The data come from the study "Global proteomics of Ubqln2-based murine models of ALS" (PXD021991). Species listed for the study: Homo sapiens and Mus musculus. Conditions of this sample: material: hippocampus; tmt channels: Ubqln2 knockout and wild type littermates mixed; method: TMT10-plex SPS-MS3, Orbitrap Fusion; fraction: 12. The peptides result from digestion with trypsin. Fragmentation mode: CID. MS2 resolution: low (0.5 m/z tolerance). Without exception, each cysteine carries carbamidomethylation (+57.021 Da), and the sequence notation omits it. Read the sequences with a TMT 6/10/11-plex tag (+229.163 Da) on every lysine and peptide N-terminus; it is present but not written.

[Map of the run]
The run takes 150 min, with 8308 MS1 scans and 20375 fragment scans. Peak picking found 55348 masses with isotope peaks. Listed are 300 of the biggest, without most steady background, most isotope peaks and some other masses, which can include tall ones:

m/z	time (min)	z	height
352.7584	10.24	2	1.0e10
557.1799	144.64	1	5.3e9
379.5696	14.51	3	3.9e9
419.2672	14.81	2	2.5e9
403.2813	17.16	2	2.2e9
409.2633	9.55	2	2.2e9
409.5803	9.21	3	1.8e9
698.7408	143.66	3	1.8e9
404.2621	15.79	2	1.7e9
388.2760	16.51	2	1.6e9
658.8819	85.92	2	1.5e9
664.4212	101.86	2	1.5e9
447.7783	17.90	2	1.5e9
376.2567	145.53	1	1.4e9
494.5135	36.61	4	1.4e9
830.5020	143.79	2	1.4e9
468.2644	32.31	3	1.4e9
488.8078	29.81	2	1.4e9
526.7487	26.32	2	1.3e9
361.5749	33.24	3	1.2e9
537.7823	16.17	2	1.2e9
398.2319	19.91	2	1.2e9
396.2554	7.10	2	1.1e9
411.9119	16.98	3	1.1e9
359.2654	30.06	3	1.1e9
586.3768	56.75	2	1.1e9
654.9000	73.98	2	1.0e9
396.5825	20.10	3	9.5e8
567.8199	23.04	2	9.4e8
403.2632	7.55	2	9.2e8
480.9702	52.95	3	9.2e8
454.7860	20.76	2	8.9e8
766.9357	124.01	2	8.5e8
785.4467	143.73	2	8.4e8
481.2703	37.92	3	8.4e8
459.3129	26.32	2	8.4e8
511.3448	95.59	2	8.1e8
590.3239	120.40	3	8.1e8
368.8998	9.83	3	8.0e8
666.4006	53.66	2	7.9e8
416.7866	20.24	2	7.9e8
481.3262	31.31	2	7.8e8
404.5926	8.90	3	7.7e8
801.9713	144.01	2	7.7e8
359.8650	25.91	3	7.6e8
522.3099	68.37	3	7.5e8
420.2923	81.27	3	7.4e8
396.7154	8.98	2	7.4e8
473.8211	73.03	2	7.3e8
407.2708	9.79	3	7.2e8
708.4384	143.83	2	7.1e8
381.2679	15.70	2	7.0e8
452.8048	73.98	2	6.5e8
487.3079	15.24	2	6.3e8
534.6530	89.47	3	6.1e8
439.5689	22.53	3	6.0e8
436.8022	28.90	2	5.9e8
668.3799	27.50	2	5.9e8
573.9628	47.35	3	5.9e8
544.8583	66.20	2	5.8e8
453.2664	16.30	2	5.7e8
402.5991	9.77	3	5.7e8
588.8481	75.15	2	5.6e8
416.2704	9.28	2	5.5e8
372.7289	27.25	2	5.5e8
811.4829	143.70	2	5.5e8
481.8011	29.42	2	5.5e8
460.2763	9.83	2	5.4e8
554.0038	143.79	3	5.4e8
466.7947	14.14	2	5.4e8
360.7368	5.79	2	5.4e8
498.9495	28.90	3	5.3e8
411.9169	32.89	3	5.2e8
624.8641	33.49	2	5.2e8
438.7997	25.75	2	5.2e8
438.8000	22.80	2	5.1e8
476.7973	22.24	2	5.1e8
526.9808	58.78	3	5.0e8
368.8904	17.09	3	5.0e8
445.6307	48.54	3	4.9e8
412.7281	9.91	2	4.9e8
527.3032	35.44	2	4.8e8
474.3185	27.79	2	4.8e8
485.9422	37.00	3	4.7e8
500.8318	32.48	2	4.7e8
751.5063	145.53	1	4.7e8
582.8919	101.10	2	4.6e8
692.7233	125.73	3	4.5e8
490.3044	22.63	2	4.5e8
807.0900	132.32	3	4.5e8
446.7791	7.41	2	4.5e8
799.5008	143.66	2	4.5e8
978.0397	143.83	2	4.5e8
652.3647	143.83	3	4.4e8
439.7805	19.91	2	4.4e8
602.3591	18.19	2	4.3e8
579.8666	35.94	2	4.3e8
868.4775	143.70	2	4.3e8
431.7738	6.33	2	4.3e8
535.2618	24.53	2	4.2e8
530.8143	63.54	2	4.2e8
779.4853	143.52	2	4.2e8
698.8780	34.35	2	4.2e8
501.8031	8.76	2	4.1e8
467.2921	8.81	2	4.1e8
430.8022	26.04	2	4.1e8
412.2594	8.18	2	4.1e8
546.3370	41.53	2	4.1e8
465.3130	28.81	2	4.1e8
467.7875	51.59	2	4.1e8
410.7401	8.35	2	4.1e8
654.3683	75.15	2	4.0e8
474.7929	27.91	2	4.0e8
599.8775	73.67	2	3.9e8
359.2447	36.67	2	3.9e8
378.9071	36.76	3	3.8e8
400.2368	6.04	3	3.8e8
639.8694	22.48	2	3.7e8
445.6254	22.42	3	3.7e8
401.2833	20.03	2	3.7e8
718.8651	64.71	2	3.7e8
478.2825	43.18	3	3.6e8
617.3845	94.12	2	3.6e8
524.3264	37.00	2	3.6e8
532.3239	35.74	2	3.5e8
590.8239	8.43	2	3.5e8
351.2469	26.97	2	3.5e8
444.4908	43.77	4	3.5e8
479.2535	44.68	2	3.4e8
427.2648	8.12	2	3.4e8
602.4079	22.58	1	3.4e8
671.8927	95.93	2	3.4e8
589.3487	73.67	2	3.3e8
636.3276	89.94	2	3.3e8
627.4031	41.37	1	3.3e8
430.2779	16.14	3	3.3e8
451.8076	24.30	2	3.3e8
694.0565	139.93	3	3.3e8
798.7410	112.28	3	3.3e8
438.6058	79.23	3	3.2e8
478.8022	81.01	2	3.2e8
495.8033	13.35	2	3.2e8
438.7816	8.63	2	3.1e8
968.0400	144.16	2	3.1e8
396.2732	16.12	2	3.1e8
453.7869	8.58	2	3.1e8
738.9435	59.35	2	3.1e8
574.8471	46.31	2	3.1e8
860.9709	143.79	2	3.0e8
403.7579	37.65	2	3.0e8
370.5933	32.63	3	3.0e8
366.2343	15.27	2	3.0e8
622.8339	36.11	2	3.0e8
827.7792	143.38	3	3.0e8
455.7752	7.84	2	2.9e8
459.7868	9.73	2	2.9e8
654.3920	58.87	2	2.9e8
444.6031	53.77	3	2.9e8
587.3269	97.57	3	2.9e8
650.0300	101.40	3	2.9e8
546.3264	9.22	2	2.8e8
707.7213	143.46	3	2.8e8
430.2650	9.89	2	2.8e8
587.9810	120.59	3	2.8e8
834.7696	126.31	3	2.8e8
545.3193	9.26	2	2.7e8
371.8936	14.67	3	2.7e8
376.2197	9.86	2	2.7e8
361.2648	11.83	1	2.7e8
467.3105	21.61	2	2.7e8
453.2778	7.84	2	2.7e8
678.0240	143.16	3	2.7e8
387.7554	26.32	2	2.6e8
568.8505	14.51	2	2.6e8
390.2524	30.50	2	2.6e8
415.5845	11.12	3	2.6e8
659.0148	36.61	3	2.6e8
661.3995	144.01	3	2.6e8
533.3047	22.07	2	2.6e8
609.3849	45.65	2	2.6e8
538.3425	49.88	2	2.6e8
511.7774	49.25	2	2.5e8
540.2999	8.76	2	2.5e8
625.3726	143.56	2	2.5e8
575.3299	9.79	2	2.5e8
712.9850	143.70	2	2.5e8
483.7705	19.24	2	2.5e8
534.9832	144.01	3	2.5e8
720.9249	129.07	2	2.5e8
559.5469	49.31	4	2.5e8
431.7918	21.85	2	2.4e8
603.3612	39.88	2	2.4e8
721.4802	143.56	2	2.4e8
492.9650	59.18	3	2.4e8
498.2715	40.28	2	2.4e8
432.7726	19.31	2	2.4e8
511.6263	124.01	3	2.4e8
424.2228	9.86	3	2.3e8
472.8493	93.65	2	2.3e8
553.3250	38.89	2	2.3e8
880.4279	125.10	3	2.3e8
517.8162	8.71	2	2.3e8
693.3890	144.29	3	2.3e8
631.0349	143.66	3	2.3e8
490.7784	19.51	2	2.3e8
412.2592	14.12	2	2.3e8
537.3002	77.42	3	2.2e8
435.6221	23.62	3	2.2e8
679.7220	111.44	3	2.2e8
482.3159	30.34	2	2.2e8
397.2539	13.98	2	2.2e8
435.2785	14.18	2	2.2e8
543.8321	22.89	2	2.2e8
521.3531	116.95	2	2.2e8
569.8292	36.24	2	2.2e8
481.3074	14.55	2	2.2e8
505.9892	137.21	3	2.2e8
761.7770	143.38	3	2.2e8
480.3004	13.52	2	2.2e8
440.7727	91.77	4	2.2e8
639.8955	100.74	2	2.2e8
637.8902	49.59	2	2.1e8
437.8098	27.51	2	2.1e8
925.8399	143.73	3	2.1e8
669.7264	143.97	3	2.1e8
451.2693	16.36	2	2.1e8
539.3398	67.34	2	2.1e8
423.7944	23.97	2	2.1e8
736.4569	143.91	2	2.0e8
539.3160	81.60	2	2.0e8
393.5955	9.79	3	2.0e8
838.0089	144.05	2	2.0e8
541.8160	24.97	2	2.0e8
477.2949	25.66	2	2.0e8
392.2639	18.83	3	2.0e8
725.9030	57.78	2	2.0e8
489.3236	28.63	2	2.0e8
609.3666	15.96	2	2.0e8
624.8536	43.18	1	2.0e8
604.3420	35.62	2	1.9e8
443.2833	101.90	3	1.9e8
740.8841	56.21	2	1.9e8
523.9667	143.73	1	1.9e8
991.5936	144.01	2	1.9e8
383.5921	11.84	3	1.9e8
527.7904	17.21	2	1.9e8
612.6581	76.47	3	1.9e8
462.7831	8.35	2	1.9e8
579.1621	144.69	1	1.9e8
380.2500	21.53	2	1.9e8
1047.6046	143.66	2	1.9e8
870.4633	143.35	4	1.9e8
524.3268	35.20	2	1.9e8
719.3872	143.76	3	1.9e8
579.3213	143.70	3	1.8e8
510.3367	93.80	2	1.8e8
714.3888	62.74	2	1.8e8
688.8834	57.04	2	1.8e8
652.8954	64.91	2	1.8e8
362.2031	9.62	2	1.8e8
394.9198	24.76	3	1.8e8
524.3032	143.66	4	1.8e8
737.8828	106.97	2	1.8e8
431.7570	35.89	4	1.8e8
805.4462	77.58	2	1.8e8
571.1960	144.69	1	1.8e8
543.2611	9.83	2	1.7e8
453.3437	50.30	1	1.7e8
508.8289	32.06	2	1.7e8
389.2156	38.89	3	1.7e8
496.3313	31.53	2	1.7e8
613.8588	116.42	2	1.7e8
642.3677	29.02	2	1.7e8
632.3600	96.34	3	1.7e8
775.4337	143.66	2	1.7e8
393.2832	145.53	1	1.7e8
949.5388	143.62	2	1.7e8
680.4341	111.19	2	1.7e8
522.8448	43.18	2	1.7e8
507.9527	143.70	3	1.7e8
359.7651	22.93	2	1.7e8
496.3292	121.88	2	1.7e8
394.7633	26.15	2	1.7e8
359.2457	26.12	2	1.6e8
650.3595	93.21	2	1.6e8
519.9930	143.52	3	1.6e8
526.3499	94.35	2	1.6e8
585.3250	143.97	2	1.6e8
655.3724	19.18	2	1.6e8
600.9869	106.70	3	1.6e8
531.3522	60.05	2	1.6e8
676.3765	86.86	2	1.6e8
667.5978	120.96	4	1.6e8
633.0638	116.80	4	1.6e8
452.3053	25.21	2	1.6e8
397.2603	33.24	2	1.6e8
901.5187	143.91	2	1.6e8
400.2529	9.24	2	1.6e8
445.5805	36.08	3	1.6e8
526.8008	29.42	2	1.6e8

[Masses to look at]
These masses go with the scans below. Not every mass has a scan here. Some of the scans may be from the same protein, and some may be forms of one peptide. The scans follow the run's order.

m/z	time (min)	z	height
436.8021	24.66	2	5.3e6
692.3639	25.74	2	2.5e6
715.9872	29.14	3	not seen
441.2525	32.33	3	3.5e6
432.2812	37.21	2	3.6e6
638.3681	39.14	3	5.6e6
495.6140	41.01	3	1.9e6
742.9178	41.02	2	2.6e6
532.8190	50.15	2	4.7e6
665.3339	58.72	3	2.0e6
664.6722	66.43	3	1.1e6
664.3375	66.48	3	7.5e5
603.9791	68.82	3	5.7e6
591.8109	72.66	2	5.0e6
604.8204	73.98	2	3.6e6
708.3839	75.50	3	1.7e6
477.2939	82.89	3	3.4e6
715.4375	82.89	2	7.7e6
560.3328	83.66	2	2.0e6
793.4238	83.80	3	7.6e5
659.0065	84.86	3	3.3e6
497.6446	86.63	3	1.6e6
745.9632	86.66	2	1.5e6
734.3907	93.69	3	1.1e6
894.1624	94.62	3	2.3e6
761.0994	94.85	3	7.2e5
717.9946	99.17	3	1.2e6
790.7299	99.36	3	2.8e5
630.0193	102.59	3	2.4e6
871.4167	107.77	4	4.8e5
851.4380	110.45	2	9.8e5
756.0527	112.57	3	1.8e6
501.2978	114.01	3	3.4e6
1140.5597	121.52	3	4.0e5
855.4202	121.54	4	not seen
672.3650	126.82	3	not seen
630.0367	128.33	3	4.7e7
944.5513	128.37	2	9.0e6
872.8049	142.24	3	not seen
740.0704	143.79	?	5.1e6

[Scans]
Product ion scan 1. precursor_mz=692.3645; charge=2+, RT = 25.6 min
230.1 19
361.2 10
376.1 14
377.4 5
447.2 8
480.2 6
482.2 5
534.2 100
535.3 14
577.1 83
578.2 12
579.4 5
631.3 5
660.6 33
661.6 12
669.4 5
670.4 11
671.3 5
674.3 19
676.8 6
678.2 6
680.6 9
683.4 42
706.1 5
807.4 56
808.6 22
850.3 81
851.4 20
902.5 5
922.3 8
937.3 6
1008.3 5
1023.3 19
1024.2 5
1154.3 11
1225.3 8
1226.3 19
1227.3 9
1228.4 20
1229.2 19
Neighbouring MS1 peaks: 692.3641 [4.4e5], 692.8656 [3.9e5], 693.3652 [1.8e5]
Putative IDs: {"MTDTGDSAK": "very high"}
Source protein: Polyphosphoinositide phosphatase (Fig4, Q91WF7)
Marked peaks: y3 at 534.2, b3 at 577.1, b6 at 850.3, y6 at 807.4, precursor-H2O++ at 683.4, y6 isotope at 808.6, b6 isotope at 851.4, y8 at 1023.3, y1 at 376.1, y3 isotope at 535.3, b3 isotope at 578.2, b1 at 361.2, y7 at 922.3, y2 at 447.2, b7 at 937.3, b4 at 678.2, b8 at 1008.3, y8 isotope at 1024.2, y4-H2O at 631.3

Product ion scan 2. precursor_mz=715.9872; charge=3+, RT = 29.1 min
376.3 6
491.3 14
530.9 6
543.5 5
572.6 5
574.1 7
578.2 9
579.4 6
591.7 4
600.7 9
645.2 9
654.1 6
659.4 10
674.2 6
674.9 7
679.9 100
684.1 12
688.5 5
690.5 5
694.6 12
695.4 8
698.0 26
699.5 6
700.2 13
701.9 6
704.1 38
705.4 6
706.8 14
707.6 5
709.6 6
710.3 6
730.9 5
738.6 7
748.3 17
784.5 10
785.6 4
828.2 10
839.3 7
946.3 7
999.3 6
Putative IDs: {"TCPCPTGGSCTCSDK": "very high"}
Source protein: Metallothionein-3 (Mt3, P28184)
Marked peaks: b4 at 748.3, y2 at 491.3, y11++ at 700.2, b13++ or y13++ at 828.2, y3 at 578.2, b10-H2O++ at 645.2, y9++ at 600.7, b6 at 946.3, y5 at 839.3, y1 at 376.3

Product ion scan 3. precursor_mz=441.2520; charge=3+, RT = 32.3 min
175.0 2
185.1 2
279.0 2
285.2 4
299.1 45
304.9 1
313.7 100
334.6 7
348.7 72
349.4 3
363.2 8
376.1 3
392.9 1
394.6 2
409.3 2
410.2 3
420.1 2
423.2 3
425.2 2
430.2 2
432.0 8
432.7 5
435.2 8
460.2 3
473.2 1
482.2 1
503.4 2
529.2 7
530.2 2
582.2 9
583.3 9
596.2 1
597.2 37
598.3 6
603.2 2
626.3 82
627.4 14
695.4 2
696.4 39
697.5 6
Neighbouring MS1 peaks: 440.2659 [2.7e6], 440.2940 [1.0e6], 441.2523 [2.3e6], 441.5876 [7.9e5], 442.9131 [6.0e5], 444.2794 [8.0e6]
Putative IDs: {"TEHVPSGPLR": "very high"}
Source protein: Protein PRRC2C (Prrc2c, Q3TLH4)
Marked peaks: y6++ at 313.7, y6 at 626.3, b4++ at 348.7, b3++ at 299.1, b4 at 696.4, b3 at 597.2, y6 isotope at 627.4, y7++ at 363.2, y5 at 529.2, b4 isotope at 697.5, b3 isotope at 598.3, b2 at 460.2, y5 isotope at 530.2

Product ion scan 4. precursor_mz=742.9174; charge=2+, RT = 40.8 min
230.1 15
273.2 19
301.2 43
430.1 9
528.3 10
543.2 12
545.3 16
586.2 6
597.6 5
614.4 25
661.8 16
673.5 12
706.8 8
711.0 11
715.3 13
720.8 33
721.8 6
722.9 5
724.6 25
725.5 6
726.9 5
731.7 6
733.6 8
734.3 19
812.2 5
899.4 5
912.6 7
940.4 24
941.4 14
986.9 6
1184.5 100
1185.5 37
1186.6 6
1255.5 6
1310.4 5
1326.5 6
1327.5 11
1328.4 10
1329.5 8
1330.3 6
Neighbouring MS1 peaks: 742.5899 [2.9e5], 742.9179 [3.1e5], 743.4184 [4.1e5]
Putative IDs: {"APTSSAPVPATTR": "very high"}
Source protein: Dendrin (Ddn, Q80TS7)
Marked peaks: y12 at 1184.5, b1 at 301.2, y12 isotope at 1185.5, b8 at 940.4, a1 at 273.2, y5 at 545.3, b8 isotope at 941.4, b5 at 673.5, y5-NH3 at 528.3, y4-H2O at 430.1, a8 at 912.6, b4 at 586.2, y9 at 899.4

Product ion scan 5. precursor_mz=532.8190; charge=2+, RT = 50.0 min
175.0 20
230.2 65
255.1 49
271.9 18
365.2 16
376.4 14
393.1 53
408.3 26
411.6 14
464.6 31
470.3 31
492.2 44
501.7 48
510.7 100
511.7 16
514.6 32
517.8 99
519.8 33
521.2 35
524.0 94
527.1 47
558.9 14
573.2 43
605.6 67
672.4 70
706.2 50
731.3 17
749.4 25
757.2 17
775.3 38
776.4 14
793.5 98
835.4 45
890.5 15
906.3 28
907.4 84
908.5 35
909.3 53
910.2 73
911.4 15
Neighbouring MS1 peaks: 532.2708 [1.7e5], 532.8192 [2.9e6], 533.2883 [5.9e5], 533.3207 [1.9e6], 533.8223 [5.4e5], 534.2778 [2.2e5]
Putative IDs: {"YVLTSPR": "very high"}
Source protein: Coiled-coil domain-containing protein 177 (Ccdc177, Q3UHB8)
Marked peaks: b5 at 793.5, precursor-H2O++ at 524.0, y6 at 672.4, b1 at 393.1, b4 at 706.2, b2 at 492.2, y5 at 573.2, y1 at 175.0, y2 at 271.9, a1 at 365.2, b6 at 890.5

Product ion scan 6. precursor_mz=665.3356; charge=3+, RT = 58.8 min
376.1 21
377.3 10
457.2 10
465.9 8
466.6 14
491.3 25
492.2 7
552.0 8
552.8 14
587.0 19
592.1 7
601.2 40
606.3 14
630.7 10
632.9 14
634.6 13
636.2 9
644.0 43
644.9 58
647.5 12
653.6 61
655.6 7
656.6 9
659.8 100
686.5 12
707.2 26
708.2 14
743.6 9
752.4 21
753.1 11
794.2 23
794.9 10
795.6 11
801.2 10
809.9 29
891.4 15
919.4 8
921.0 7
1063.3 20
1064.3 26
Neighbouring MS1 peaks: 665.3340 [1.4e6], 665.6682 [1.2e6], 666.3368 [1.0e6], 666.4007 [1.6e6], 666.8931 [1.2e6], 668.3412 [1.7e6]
Putative IDs: {"FNVTAEGDHSTDDK": "very high"}
Source protein: Nuclear receptor coactivator 7 (Ncoa7, Q6DFV7)
Marked peaks: b9++ at 601.2, y4 at 707.2, y2 or b2 at 491.3, y5 at 794.2, y1 at 376.1, y12++ or b12++ at 752.4, b8 at 1063.3, b6 at 891.4, y3 at 606.3, y4 isotope at 708.2, y8++ at 552.0

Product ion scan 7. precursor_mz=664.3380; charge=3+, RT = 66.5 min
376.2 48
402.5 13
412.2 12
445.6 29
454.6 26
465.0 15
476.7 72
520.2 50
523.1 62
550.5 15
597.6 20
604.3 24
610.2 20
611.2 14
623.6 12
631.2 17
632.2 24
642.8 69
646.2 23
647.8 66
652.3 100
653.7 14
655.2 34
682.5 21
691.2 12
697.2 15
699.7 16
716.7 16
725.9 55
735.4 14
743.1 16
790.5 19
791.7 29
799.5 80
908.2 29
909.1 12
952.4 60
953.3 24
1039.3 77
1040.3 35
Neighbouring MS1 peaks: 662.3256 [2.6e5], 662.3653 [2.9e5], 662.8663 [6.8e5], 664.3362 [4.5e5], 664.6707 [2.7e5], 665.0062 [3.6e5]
Putative IDs: {"M[Oxidation]QSTGSAMPASSSFK": "moderate", "MQSTGSAM[Oxidation]PASSSFK": "very low"}
Same sequence; the site is what is uncertain.
Source protein: Centrosomal protein of 170 kDa (Cep170, Q6A065)
Marked peaks (first sequence): b8 at 1039.3, y7++ at 476.7, b11++ at 647.8, y2 at 523.1, y7 at 952.4, b13-H2O++ at 725.9, b8++ at 520.2, y1 at 376.2, b8 isotope at 1040.3, b7-H2O++ at 445.6, b7 at 908.2, b7++ at 454.6, b10++ at 604.3, y7 isotope at 953.3, y3 at 610.2, y4 at 697.2, b7 isotope at 909.1, b12++ or y12-H2O++ at 691.2

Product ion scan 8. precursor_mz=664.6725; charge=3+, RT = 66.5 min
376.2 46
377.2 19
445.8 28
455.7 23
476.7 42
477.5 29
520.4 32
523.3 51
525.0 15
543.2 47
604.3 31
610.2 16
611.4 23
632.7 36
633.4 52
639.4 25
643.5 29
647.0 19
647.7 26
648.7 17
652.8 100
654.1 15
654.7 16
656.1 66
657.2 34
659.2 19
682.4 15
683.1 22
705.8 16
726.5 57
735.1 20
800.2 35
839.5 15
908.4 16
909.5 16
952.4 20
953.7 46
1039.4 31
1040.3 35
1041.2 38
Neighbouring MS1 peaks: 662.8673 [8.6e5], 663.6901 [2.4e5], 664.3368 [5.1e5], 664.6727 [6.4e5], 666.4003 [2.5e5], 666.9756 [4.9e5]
Putative IDs: {"M[Oxidation]QSTGSAMPASSSFK isolated at M+1": "moderate", "MQSTGSAM[Oxidation]PASSSFK isolated at M+1": "very low"}
Same sequence; the site is what is uncertain.
Source protein: Centrosomal protein of 170 kDa (Cep170, Q6A065)
Marked peaks (first sequence): y2 at 523.3, y1 at 376.2, y7++ at 476.7, b8++ at 520.4, b8 at 1039.4, b10++ at 604.3, b7-H2O++ at 445.8, b11++ at 647.7, y7 at 952.4, b13++ or y13-H2O++ at 735.1, b7 at 908.4, y3 at 610.2, b12-H2O++ at 682.4

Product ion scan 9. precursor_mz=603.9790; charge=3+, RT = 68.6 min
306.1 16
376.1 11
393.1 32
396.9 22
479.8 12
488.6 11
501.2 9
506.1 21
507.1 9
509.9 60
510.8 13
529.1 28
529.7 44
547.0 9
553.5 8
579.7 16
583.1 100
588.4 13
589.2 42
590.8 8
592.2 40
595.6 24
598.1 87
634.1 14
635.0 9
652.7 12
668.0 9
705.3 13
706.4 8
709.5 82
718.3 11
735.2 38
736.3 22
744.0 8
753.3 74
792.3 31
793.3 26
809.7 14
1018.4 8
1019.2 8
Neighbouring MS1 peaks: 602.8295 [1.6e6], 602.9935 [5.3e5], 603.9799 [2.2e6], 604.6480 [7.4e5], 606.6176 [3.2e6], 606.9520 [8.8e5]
Putative IDs: {"GTTSESPSVTQLSMR": "very high"}
Source protein: Nuclear receptor coactivator 7 (Ncoa7, Q6DFV7)
Marked peaks: precursor-H2O+++ at 598.1, b12++ at 709.5, b13++ or y14-H2O++ at 753.3, y9++ at 509.9, b10++ at 589.2, y6 at 735.2, y3 at 393.1, b6 at 792.3, y6 isotope at 736.3, y4 at 506.1, y2 at 306.1, b10-H2O++ at 579.7, y5 at 634.1, b5 at 705.3, b8-H2O++ at 479.8, b8++ at 488.6, y6-NH3 at 718.3, y3-NH3 at 376.1, y4 isotope at 507.1, b13-H2O++ at 744.0, y10++ at 553.5, y9 at 1018.4

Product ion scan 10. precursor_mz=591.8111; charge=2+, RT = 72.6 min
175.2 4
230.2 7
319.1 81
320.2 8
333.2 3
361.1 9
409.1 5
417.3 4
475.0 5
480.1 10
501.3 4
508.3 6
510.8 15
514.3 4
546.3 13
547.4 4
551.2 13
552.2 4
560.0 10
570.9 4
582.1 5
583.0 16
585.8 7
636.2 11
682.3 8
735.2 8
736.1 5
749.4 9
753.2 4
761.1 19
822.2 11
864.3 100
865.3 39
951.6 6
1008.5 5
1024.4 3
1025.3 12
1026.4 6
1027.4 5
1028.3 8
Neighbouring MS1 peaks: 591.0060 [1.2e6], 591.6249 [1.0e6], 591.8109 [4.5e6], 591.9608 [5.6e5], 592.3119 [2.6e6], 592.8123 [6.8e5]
Putative IDs: {"MFQIDSGR": "very high"}
Source protein: Plasma membrane calcium-transporting ATPase 2 (Atp2b2, Q9R0K7)
Marked peaks: b5 at 864.3, y3 at 319.1, b5 isotope at 865.3, precursor-H2O++ at 583.0, y7 at 822.2, b3 at 636.2, a2 at 480.1, b4 at 749.4, b1 at 361.1, b6 at 951.6, b2 at 508.3, b7 at 1008.5, y1 at 175.2, a1 at 333.2

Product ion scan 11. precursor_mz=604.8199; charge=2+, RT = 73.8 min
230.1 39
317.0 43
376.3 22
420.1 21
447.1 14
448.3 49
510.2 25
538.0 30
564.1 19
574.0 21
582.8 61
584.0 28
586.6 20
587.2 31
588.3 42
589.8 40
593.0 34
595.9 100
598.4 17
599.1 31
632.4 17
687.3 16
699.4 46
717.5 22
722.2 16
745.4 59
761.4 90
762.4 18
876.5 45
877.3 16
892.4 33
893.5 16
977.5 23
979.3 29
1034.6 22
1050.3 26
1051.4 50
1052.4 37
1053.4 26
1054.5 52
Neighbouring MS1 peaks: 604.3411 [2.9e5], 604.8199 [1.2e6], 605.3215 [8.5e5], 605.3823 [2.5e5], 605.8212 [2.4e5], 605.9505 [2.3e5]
Putative IDs: {"SMPSLMTGR": "very high"}
Source protein: Regulating synaptic membrane exocytosis protein 2 (RIMS2, Q9UQ26, Homo sapiens)
Marked peaks: precursor-H2O++ at 595.9, y7 at 761.4, b5 at 745.4, b2 at 448.3, b6 at 876.5, b1 at 317.0, y8 at 892.4, b7 at 977.5, b8 at 1034.6, a5 at 717.5, a2 at 420.1, y7 isotope at 762.4, b4 at 632.4, b6 isotope at 877.3, y8 isotope at 893.5, y8++ or y4-NH3 at 447.1

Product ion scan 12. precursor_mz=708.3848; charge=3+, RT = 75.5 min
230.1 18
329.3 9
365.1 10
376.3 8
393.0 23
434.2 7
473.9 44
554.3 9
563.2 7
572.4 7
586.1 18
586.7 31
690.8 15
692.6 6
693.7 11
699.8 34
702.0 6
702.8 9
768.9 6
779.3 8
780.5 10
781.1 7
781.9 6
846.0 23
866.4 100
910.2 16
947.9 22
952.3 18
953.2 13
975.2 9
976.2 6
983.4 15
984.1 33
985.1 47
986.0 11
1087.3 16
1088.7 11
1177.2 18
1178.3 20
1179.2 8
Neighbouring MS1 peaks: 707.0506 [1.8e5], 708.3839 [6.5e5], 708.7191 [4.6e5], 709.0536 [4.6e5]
Putative IDs: {"YPVKPQPYEEQMR": "very high"}
Source protein: Regulating synaptic membrane exocytosis protein 2 (RIMS2, Q9UQ26, Homo sapiens)
Marked peaks: y12++ at 866.4, b4++ at 473.9, b6++ at 586.7, b1 at 393.0, y9 at 1177.2, y7 at 952.3, y7 isotope at 953.2, a1 at 365.1, b12++ at 975.2, y3 at 434.2, y4 at 563.2, b9++ at 781.1

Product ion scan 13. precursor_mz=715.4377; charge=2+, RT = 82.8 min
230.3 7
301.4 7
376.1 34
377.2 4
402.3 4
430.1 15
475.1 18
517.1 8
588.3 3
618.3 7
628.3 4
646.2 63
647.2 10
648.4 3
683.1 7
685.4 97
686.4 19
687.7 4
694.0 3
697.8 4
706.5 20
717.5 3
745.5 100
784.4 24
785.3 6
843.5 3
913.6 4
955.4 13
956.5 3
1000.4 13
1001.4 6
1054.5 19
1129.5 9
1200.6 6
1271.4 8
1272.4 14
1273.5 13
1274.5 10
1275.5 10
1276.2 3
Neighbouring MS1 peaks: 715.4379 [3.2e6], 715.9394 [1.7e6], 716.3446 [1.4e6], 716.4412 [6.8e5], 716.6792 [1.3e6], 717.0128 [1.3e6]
Putative IDs: {"AESEVPIVK": "very high"}
Source protein: Centrosomal protein of 170 kDa (Cep170, Q6A065) (or a close relative)
Marked peaks: y4 at 685.4, b4 at 646.2, y1 at 376.1, y5 at 784.4, precursor-H2O++ at 706.5, y4 isotope at 686.4, b8 at 1054.5, y2 at 475.1, b2 at 430.1, y7 at 1000.4, b7 at 955.4, b4 isotope at 647.2, y8 at 1129.5, b3 at 517.1, a4 at 618.3, y7 isotope at 1001.4, y5 isotope at 785.3, y1 isotope at 377.2, b4-H2O at 628.3, y6 at 913.6, b7 isotope at 956.5, y3 at 588.3

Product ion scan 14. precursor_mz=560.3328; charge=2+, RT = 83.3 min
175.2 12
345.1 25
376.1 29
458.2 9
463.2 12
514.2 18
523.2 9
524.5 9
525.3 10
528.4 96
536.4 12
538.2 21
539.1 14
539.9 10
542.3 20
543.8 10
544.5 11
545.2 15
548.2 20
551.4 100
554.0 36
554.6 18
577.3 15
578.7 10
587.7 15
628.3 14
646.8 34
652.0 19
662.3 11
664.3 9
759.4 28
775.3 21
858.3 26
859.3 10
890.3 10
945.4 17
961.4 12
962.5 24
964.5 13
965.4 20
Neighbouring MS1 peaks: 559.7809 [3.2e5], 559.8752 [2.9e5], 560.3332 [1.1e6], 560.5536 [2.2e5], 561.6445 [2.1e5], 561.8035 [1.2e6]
Putative IDs: {"DLTSLVSR": "very high"}
Source protein: Serine/threonine-protein kinase LMTK3 (Lmtk3, Q5XJV6)
Marked peaks: precursor-H2O++ at 551.4, b5 at 759.4, b6 at 858.3, b1 at 345.1, y7 at 775.3, b7 at 945.4, b4-H2O at 628.3, y1 at 175.2, y6 at 662.3, b6 isotope at 859.3, b2 at 458.2

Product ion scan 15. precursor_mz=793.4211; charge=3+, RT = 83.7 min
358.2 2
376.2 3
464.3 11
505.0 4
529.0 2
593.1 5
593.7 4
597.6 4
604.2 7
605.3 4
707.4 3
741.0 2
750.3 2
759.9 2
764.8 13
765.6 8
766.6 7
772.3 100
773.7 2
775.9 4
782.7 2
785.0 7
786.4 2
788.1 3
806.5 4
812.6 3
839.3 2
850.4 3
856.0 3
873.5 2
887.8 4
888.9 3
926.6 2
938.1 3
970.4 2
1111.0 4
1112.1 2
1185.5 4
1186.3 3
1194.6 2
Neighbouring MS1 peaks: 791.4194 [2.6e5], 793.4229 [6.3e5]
Putative IDs: {"KQPDEEPMDM[Oxidation]VVEK": "very high"}
Source protein: Protein O-GlcNAcase (Oga, Q9EQQ9)
Marked peaks: b9++ at 764.8, b4++ at 464.3, y3 at 604.2, b6 at 1185.5, y2 at 505.0, y5 at 850.4, y1 at 376.2, b8++ at 707.4, b3 at 812.6

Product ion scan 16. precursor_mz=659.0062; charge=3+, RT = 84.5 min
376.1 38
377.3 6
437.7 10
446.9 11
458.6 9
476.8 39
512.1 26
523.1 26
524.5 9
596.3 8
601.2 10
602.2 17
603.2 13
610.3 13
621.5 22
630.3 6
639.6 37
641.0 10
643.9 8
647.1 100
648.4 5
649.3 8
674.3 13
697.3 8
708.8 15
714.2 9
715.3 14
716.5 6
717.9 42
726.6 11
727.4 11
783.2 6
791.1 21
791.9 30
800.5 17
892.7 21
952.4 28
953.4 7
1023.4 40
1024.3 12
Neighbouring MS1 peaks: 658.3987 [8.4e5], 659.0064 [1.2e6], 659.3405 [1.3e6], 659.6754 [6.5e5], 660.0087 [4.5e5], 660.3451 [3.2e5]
Putative IDs: {"MQSTGSAMPASSSFK": "very high"}
Source protein: Centrosomal protein of 170 kDa (Cep170, Q6A065)
Marked peaks: b13-H2O++ at 717.9, b8 at 1023.4, y7++ at 476.8, y1 at 376.1, b11++ at 639.6, y7 at 952.4, b8++ at 512.1, y2 at 523.1, y10++ at 621.5, b14++ at 800.5, y3 at 610.3, b12-H2O++ at 674.3, b8 isotope at 1024.3, b13++ at 726.6, b7++ at 446.9, b7-H2O++ at 437.7, b10++ at 596.3, a4 at 649.3, y4 at 697.3, y7 isotope at 953.4, y1 isotope at 377.3

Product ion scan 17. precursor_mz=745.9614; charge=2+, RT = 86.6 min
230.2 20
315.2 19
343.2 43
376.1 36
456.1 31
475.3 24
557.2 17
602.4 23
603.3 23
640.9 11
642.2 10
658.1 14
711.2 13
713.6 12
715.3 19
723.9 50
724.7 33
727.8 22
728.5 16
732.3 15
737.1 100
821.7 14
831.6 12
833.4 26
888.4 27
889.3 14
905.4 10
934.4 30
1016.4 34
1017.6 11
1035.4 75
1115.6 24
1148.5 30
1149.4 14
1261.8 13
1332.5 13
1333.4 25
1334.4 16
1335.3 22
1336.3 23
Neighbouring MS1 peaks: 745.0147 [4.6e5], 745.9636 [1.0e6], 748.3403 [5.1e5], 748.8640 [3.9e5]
Putative IDs: {"LITTTEQVK": "very high"}
Source protein: Isoform 2 of Transforming acidic coiled-coil-containing protein 1 (TACC1, O75410-2, Homo sapiens)
Marked peaks: precursor-H2O++ at 737.1, y7 at 1035.4, b1 at 343.2, y1 at 376.1, b7 at 1016.4, b2 at 456.1, y8 at 1148.5, y6 at 934.4, b6 at 888.4, y5 at 833.4, y2 at 475.3, b8 at 1115.6, y3 at 603.3, a1 at 315.2, y4-NH3 at 715.3, b3 at 557.2, y4 at 732.3, b6 isotope at 889.3, y8 isotope at 1149.4, b4 at 658.1

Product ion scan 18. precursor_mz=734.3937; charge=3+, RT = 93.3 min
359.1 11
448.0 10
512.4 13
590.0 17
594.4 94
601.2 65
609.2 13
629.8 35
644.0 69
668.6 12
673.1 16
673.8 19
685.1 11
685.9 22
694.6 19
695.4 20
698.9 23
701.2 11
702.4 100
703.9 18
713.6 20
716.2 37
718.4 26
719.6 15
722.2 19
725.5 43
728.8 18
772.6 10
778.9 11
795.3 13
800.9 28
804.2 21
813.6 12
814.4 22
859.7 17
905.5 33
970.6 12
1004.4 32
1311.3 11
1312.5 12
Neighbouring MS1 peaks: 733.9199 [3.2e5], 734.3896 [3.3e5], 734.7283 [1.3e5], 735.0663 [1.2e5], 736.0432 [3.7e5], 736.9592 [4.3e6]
Putative IDs: {"ATAGAPPDSSLVTYELHSR": "low"}
Source protein: Dynactin subunit 2 (Dctn2, Q99KJ8), if the peptide is right
Marked peaks: b5 at 601.2, y7 at 905.5, y8 at 1004.4, y14++ at 800.9, y6 at 804.2, y12++ at 703.9, b7 at 795.3, y4 or b4-H2O at 512.4, b17++ at 970.6

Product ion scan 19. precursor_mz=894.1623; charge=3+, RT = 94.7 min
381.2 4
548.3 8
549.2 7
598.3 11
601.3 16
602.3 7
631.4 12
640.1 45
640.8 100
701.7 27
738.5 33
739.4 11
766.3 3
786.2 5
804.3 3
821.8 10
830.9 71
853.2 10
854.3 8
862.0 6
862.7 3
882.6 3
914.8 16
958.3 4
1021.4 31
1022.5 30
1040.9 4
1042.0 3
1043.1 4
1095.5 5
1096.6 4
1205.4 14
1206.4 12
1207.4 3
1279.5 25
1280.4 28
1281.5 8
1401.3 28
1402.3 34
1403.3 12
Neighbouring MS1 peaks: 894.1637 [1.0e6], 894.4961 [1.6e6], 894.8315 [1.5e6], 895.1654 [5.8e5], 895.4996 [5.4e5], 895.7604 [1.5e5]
Putative IDs: {"EPAAPASPAPSPVPSPTPAQPQK": "high"}
Source protein: MAP7 domain-containing protein 1 (Map7d1, A2AJI0)
Marked peaks: y14++ at 830.9, y10++ at 640.1, y12++ at 738.5, b9 at 1021.4, b13++ at 701.7, y10 at 1279.5, y3 at 601.3, y16++ at 914.8, b11 at 1205.4, b11 isotope at 1206.4, b4 at 598.3, y14-NH3++ or y14-H2O++ at 821.8, b7 at 853.2, y8++ at 548.3, y3 isotope at 602.3, y8 at 1095.5, y17++ at 958.3, b6 at 766.3

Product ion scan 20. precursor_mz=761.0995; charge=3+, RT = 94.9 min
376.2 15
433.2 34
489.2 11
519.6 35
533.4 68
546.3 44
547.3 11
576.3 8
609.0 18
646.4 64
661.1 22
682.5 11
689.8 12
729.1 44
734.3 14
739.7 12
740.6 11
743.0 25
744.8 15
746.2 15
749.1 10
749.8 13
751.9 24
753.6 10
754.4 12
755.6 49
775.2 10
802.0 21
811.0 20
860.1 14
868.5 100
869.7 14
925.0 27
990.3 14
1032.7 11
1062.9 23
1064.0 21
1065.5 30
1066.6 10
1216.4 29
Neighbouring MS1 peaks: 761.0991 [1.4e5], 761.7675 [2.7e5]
Putative IDs: {"AKPYFPESQNDIGK": "very high"}
Source protein: 480-kDa ankyrinG (Ank3, W6PPR4)
Marked peaks: b11++ at 868.5, b5++ at 533.4, b7++ at 646.4, y3 at 546.3, y2 at 433.2, b5 at 1065.5, y9 at 1216.4, b12++ at 925.0, y4 or y13+++ at 661.1, b10-H2O++ at 802.0, b10++ at 811.0, y9++ at 609.0, b9-H2O++ at 744.8, y1 at 376.2, y7 at 990.3, b8++ at 689.8, y3 isotope at 547.3, y10++ at 682.5, b5 isotope at 1066.6, y5 at 775.2

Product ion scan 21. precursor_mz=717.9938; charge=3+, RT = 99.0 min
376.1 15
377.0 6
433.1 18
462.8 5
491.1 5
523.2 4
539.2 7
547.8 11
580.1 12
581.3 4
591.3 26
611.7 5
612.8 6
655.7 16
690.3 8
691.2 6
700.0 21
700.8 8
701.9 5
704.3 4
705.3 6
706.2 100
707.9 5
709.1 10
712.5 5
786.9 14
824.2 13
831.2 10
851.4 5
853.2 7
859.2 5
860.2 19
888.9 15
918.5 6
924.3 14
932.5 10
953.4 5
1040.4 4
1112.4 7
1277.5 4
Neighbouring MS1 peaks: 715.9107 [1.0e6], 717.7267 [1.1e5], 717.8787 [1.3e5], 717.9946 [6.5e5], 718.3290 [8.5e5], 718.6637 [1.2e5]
Putative IDs: {"FPTDYASTSEDEFGSNR": "very high"}
Source protein: Centrosomal protein of 170 kDa (Cep170, Q6A065)
Marked peaks: b9-H2O++ at 591.3, b13++ at 860.2, y4 at 433.1, b10-H2O++ at 655.7, b14++ or y16++ at 888.9, y3 at 376.1, b12++ at 786.9, b6 at 924.3, y7 at 824.2, y5 at 580.1, b8-H2O++ at 547.8, y6 at 709.1, b15++ at 932.5, y15-NH3++ or y15-H2O++ at 831.2, b4 at 690.3, b5 at 853.2, b8 at 1112.4, y8 at 953.4, b13-H2O++ at 851.4, y5 isotope at 581.3, y9 at 1040.4

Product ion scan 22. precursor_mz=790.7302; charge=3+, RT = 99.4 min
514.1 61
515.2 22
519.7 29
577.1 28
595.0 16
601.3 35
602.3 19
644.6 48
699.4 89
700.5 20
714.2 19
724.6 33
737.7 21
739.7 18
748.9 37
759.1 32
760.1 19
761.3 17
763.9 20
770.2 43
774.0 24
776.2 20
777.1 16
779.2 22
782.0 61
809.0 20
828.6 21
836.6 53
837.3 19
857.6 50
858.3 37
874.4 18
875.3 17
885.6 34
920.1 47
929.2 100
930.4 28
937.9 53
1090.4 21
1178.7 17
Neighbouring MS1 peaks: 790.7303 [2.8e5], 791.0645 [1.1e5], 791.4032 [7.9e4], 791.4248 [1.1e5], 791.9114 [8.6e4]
Putative IDs: {"GHFQPLENQSECLSPELR": "high"}
Source protein: Zinc finger protein 655 (Znf655, Q9CZP3)
Marked peaks: b14++ at 929.2, b4 at 699.4, y4 at 514.1, y14++ at 836.6, b14-H2O++ at 920.1, b11++ at 748.9, y5 at 601.3, b13++ at 885.6, b7++ at 519.7, b8++ at 577.1, y4 isotope at 515.2, y9 at 1090.4, b4 isotope at 700.5, y6 at 714.2, y7 at 874.4

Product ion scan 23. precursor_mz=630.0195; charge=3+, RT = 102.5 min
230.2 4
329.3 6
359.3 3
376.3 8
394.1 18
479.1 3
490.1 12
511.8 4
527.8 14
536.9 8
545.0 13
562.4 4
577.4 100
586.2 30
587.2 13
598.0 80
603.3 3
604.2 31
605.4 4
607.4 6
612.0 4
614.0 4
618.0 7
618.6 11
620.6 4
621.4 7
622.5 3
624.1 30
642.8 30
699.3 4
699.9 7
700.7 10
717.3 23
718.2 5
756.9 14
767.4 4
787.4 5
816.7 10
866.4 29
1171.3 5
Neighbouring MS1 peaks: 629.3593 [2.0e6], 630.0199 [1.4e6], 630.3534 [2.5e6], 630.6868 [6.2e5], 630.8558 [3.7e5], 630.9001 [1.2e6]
Putative IDs: {"LDPSAEETVINNK": "very high"}
Source protein: Nuclear receptor coactivator 7 (Ncoa7, Q6DFV7)
Marked peaks: b9-H2O++ at 577.4, y3 at 604.2, b10++ at 642.8, b9++ or y3-H2O at 586.2, y4 at 717.3, b12++ at 756.9, b8-H2O++ at 527.8, y2 at 490.1, y5 at 816.7, b8++ at 536.9, y1 at 376.3, b11++ at 699.9, y4 isotope at 718.2, y3 isotope at 605.4, y4-H2O at 699.3

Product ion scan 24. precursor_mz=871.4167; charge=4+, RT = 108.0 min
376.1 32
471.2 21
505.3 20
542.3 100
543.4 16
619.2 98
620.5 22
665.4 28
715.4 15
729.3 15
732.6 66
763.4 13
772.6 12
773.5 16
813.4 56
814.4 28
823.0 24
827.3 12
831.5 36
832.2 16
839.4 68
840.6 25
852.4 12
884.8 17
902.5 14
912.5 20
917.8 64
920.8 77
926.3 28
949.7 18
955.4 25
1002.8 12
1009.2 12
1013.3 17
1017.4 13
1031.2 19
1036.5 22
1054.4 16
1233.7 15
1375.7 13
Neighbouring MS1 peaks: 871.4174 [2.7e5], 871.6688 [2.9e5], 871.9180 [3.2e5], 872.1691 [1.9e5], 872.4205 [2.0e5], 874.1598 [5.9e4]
Putative IDs: {"QLAPGMVQQM[Oxidation]QSVCSDCNGEGEVINEK": "high"}
Source protein: DnaJ homolog subfamily A member 2 (Dnaja2, Q9QYJ0)
Marked peaks: b3 at 542.3, y3 at 619.2, y14++ at 920.8, y4 at 732.6, b13-H2O++ or y5-H2O at 813.4, y5 at 831.5, y1 at 376.1, b10++ at 665.4, b7 at 926.3, b8-H2O at 1036.5, b2 at 471.2, y2 at 505.3, y16++ at 1013.3, b8 at 1054.4, b3 isotope at 543.4, y4-NH3 at 715.4, b20++ at 1233.7, b11++ at 729.3, b14++ at 902.5, y7 at 1017.4, b6 at 827.3

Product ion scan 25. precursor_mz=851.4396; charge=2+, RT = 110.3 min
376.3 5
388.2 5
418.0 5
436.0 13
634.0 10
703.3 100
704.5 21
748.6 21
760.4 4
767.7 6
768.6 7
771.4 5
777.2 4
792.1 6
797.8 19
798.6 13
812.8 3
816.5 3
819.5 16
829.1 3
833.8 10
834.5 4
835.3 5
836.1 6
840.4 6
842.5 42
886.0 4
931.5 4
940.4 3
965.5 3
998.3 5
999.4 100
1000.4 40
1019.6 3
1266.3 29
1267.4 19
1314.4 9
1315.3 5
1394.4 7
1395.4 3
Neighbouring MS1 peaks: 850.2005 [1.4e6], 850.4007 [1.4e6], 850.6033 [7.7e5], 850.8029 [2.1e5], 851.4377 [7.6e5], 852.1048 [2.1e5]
Putative IDs: {"ASPGTQDLPGIQTGM": "high"}
Source protein: Centrosomal protein of 170 kDa (Cep170, Q6A065)
Marked peaks: b8 at 999.4, y7 at 703.3, precursor-H2O++ at 842.5, b8 isotope at 1000.4, b11 at 1266.3, y7 isotope at 704.5, b11 isotope at 1267.4, y4 at 436.0, y13 at 1314.4, b6 at 771.4, y4-H2O at 418.0, y13 isotope at 1315.3, b2 at 388.2, y9 at 931.5

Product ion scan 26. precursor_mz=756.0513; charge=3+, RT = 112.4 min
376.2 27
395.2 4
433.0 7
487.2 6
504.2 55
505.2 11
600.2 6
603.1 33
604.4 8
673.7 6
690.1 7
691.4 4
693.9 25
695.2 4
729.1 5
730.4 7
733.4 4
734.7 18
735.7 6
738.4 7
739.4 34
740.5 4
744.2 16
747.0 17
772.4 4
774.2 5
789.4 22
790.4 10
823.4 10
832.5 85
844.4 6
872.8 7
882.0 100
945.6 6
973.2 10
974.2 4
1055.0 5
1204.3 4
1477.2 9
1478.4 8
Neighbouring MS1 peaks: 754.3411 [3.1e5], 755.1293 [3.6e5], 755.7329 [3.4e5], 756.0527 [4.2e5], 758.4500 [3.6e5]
Putative IDs: {"ELQDEESGSCLWVQK": "very high"}
Source protein: Dendrin (Ddn, Q80TS7)
Marked peaks: b13++ at 882.0, b12++ at 832.5, y2 at 504.2, b11++ at 739.4, y3 or b9++ at 603.1, y1 at 376.2, y4 at 789.4, y2 isotope at 505.2, b6 at 973.2, y4 isotope at 790.4, b12-H2O++ at 823.4, b11-H2O++ at 730.4, b13-H2O++ at 872.8, b5 at 844.4, b3 at 600.2, b10-H2O++ at 673.7, y4++ at 395.2, y4-NH3 at 772.4, b6 isotope at 974.2, b9 at 1204.3

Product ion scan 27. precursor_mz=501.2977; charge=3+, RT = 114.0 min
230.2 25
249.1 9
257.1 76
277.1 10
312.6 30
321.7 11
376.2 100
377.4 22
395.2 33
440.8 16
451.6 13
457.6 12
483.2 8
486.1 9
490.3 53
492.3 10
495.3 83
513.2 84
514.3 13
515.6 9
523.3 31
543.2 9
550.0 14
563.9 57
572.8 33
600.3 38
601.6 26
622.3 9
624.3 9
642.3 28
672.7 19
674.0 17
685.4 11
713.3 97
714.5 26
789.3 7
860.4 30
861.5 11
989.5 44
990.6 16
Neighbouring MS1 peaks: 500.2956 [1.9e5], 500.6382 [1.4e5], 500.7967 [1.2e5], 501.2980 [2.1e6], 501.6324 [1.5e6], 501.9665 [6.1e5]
Putative IDs: {"ELAGLFEHK": "very high"}
Source protein: 480-kDa ankyrinG (Ank3, W6PPR4)
Marked peaks: y1 at 376.2, b5 at 713.3, y2 at 513.2, y2++ at 257.1, b8++ at 563.9, b7 at 989.5, b4 at 600.3, y8++ at 572.8, y4++ at 395.2, b6 at 860.4, y3 at 642.3, b5 isotope at 714.5, b7 isotope at 990.6, y5++ at 451.6, y2 isotope at 514.3, y3++ at 321.7, b6 isotope at 861.5, y3-H2O at 624.3, b3 at 543.2, y7++ at 515.6, y4 at 789.3

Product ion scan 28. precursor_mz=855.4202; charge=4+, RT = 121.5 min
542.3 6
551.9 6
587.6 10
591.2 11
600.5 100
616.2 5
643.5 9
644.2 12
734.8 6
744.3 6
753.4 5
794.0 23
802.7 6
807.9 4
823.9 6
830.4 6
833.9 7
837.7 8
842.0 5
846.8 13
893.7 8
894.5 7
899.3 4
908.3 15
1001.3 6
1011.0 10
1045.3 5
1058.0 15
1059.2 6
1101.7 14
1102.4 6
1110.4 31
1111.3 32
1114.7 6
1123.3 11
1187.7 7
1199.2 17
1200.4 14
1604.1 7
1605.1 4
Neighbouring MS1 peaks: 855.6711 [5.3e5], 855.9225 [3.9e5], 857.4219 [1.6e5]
Putative IDs: {"AIQAGCSQEEDSVSLQSLSPPPSTGSLSNSR": "high"}
Source protein: Disks large-associated protein 4 (Dlgap4, B1AZP2)
Marked peaks: y12++ at 600.5, b19++ at 1110.4, b18-H2O++ at 1058.0, y9 or y18++ at 908.3, b19-H2O++ at 1101.7, y13++ at 644.2, y22++ at 1123.3, b17++ at 1011.0, y23++ at 1187.7, y11++ at 551.9, b6 at 830.4, b3 at 542.3, y16++ at 807.9

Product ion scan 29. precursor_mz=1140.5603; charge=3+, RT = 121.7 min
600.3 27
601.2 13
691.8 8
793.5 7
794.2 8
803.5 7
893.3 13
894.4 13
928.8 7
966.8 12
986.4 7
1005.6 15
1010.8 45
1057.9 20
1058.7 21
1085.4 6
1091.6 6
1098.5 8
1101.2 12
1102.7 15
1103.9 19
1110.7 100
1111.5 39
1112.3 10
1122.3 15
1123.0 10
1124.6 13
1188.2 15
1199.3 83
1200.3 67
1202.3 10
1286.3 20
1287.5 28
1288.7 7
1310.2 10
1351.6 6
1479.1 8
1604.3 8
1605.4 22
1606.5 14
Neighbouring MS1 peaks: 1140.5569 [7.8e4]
Putative IDs: {"AIQAGCSQEEDSVSLQSLSPPPSTGSLSNSR isolated at M+1": "low"}
Source protein: Disks large-associated protein 4 (Dlgap4, B1AZP2), if the peptide is right
Marked peaks: b19++ at 1110.7, y12 at 1199.3, y12 isotope at 1200.3, b17++ at 1010.8, y12++ at 600.3, y21++ at 1058.7, b18-H2O++ at 1057.9, y10 at 1005.6, y11 at 1102.7, b16++ at 966.8, y22++ at 1123.0, b27++ at 1479.1, y11-NH3 at 1085.4

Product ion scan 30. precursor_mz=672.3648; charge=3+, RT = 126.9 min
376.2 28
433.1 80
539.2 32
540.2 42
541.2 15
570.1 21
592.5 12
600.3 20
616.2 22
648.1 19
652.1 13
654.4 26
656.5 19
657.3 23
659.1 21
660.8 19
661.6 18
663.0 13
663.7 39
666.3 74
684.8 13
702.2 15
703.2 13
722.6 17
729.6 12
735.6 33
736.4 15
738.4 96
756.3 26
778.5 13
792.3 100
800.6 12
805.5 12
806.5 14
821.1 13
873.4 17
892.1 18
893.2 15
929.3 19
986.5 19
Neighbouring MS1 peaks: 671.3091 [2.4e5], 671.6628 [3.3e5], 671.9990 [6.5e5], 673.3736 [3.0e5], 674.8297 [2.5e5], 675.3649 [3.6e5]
Putative IDs: {"WLASEGICIADHGK": "very high"}
Source protein: Thrombospondin type-1 domain-containing protein 7B (Thsd7b, Q6P4U0)
Marked peaks: b12++ at 792.3, y5-H2O at 738.4, y2 at 433.1, y1 at 376.2, y5 at 756.3, b3 or y9++ at 600.3, b7 at 986.5, b6 at 873.4, y13++ at 800.6

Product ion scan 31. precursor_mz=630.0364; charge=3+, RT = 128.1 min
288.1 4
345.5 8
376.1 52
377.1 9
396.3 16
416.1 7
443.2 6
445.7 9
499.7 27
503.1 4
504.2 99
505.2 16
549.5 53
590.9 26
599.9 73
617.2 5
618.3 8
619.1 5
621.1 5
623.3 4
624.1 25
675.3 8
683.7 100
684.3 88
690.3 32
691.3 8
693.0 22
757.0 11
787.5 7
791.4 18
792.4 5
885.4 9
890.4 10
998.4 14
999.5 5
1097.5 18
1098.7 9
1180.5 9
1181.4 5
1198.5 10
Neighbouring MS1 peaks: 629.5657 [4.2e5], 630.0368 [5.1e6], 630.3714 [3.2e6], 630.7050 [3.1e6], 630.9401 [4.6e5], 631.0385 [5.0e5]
Putative IDs: {"TSQEPLIVTWQK": "high"}
Marked peaks: b10-H2O++ at 683.7, y2 at 504.2, b9++ at 599.9, b8++ at 549.5, y1 at 376.1, y3 at 690.3, b7++ at 499.7, b9-H2O++ at 590.9, precursor-H2O+++ at 624.1, b10++ at 693.0, y4 at 791.4, b8 at 1097.5, y4++ at 396.3, y2 isotope at 505.2, b7 at 998.4, b11++ at 757.0, b9 at 1198.5, y5 at 890.4, y5++ at 445.7, b9-H2O at 1180.5, b6 at 885.4, y1 isotope at 377.1, y3 isotope at 691.3, y3++ at 345.5, b4 at 675.3, b6++ at 443.2, b9-H2O isotope at 1181.4, b7 isotope at 999.5, y4 isotope at 792.4

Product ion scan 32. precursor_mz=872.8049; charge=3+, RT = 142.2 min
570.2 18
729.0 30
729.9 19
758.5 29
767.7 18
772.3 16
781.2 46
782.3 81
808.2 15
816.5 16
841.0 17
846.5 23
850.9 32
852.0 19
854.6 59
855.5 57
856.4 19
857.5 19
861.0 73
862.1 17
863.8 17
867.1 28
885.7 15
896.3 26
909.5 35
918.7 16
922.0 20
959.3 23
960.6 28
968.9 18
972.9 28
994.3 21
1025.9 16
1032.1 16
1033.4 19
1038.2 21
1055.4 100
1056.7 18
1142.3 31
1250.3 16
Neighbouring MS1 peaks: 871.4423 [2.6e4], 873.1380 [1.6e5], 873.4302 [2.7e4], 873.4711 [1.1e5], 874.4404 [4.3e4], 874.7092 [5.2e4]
Putative IDs: {"INLPDLVQQSHSPAGTPTEGLGR": "low"}
Source protein: TRAF2 and NCK-interacting protein kinase (TNIK, Q9UKE5, Homo sapiens), if the peptide is right
Marked peaks: y11 at 1055.4, b5 at 782.3, y17++ at 861.0, b12++ at 781.2, y12 at 1142.3, b11-H2O++ or y7 at 729.0, b7 at 994.3, b3 at 570.2, b12-H2O++ at 772.3

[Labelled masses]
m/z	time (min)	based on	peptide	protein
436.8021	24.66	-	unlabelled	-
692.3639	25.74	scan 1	MTDTGDSAK	Fig4
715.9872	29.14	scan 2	TCPCPTGGSCTCSDK	Mt3
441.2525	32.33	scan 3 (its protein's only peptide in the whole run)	TEHVPSGPLR	Prrc2c (rests on one peptide)
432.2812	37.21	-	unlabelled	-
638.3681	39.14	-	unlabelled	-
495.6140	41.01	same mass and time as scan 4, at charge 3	APTSSAPVPATTR	Ddn
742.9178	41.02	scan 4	APTSSAPVPATTR	Ddn
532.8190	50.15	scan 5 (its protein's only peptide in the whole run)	YVLTSPR	Ccdc177 (rests on one peptide)
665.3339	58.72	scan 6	FNVTAEGDHSTDDK	Ncoa7
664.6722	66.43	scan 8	M[Oxidation]QSTGSAMPASSSFK isolated at M+1 (site uncertain)	Cep170
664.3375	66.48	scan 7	M[Oxidation]QSTGSAMPASSSFK (site uncertain)	Cep170
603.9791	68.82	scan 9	GTTSESPSVTQLSMR	Ncoa7
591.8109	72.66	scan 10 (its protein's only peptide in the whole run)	MFQIDSGR	Atp2b2 (rests on one peptide)
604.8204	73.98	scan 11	SMPSLMTGR	RIMS2
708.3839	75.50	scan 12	YPVKPQPYEEQMR	RIMS2
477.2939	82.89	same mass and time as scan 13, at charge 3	AESEVPIVK	Cep170 (or a close relative)
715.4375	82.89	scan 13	AESEVPIVK	Cep170 (or a close relative)
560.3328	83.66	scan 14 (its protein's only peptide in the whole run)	DLTSLVSR	Lmtk3 (rests on one peptide)
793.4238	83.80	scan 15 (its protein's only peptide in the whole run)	KQPDEEPMDM[Oxidation]VVEK	Oga (rests on one peptide)
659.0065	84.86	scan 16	MQSTGSAMPASSSFK	Cep170
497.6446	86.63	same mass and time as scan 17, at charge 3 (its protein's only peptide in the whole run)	LITTTEQVK	TACC1 (rests on one peptide)
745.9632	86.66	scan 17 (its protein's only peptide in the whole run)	LITTTEQVK	TACC1 (rests on one peptide)
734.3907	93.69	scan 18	ATAGAPPDSSLVTYELHSR (uncertain)	Dctn2, if the peptide is right
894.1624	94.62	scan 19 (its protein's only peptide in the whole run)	EPAAPASPAPSPVPSPTPAQPQK	Map7d1 (rests on one peptide)
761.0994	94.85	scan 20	AKPYFPESQNDIGK	Ank3
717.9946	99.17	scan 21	FPTDYASTSEDEFGSNR	Cep170
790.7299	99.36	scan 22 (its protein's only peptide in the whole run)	GHFQPLENQSECLSPELR	Znf655 (rests on one peptide)
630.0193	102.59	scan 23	LDPSAEETVINNK	Ncoa7
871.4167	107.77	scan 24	QLAPGMVQQM[Oxidation]QSVCSDCNGEGEVINEK	Dnaja2
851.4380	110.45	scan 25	ASPGTQDLPGIQTGM	Cep170
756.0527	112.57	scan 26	ELQDEESGSCLWVQK	Ddn
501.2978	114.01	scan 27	ELAGLFEHK	Ank3
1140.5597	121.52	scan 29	AIQAGCSQEEDSVSLQSLSPPPSTGSLSNSR isolated at M+1 (uncertain)	Dlgap4, if the peptide is right
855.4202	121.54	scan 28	AIQAGCSQEEDSVSLQSLSPPPSTGSLSNSR	Dlgap4
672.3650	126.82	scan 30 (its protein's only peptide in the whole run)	WLASEGICIADHGK	Thsd7b (rests on one peptide)
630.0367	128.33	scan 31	TSQEPLIVTWQK	-
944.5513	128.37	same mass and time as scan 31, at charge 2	TSQEPLIVTWQK	-
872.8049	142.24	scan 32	INLPDLVQQSHSPAGTPTEGLGR (uncertain)	TNIK, if the peptide is right
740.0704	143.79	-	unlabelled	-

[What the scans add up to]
- Scans 4 and 26: 2 peptides of Dendrin (Ddn, Q80TS7). These scans cover residues 16-30 and 251-263 of its 710 residues.
- Scans 6, 9 and 23: 3 peptides of Nuclear receptor coactivator 7 (Ncoa7, Q6DFV7). These scans cover residues 58-71, 384-398 and 591-603 of its 943 residues.
- Scans 7, 8, 13, 16, 21 and 25: 4 peptides of Centrosomal protein of 170 kDa (Cep170, Q6A065). These scans cover residues 311-325, 1223-1239, 1258-1272 and 1459-1467 of its 1588 residues. 1 of the peptides could also come from a close relative.
- Scans 11 and 12: 2 peptides of Regulating synaptic membrane exocytosis protein 2 (RIMS2, Q9UQ26, Homo sapiens). These scans cover residues 373-385 and 1119-1127 of its 1411 residues.
- Scans 20 and 27: 2 peptides of 480-kDa ankyrinG (Ank3, W6PPR4). These scans cover residues 2279-2287 and 4219-4232 of its 4332 residues.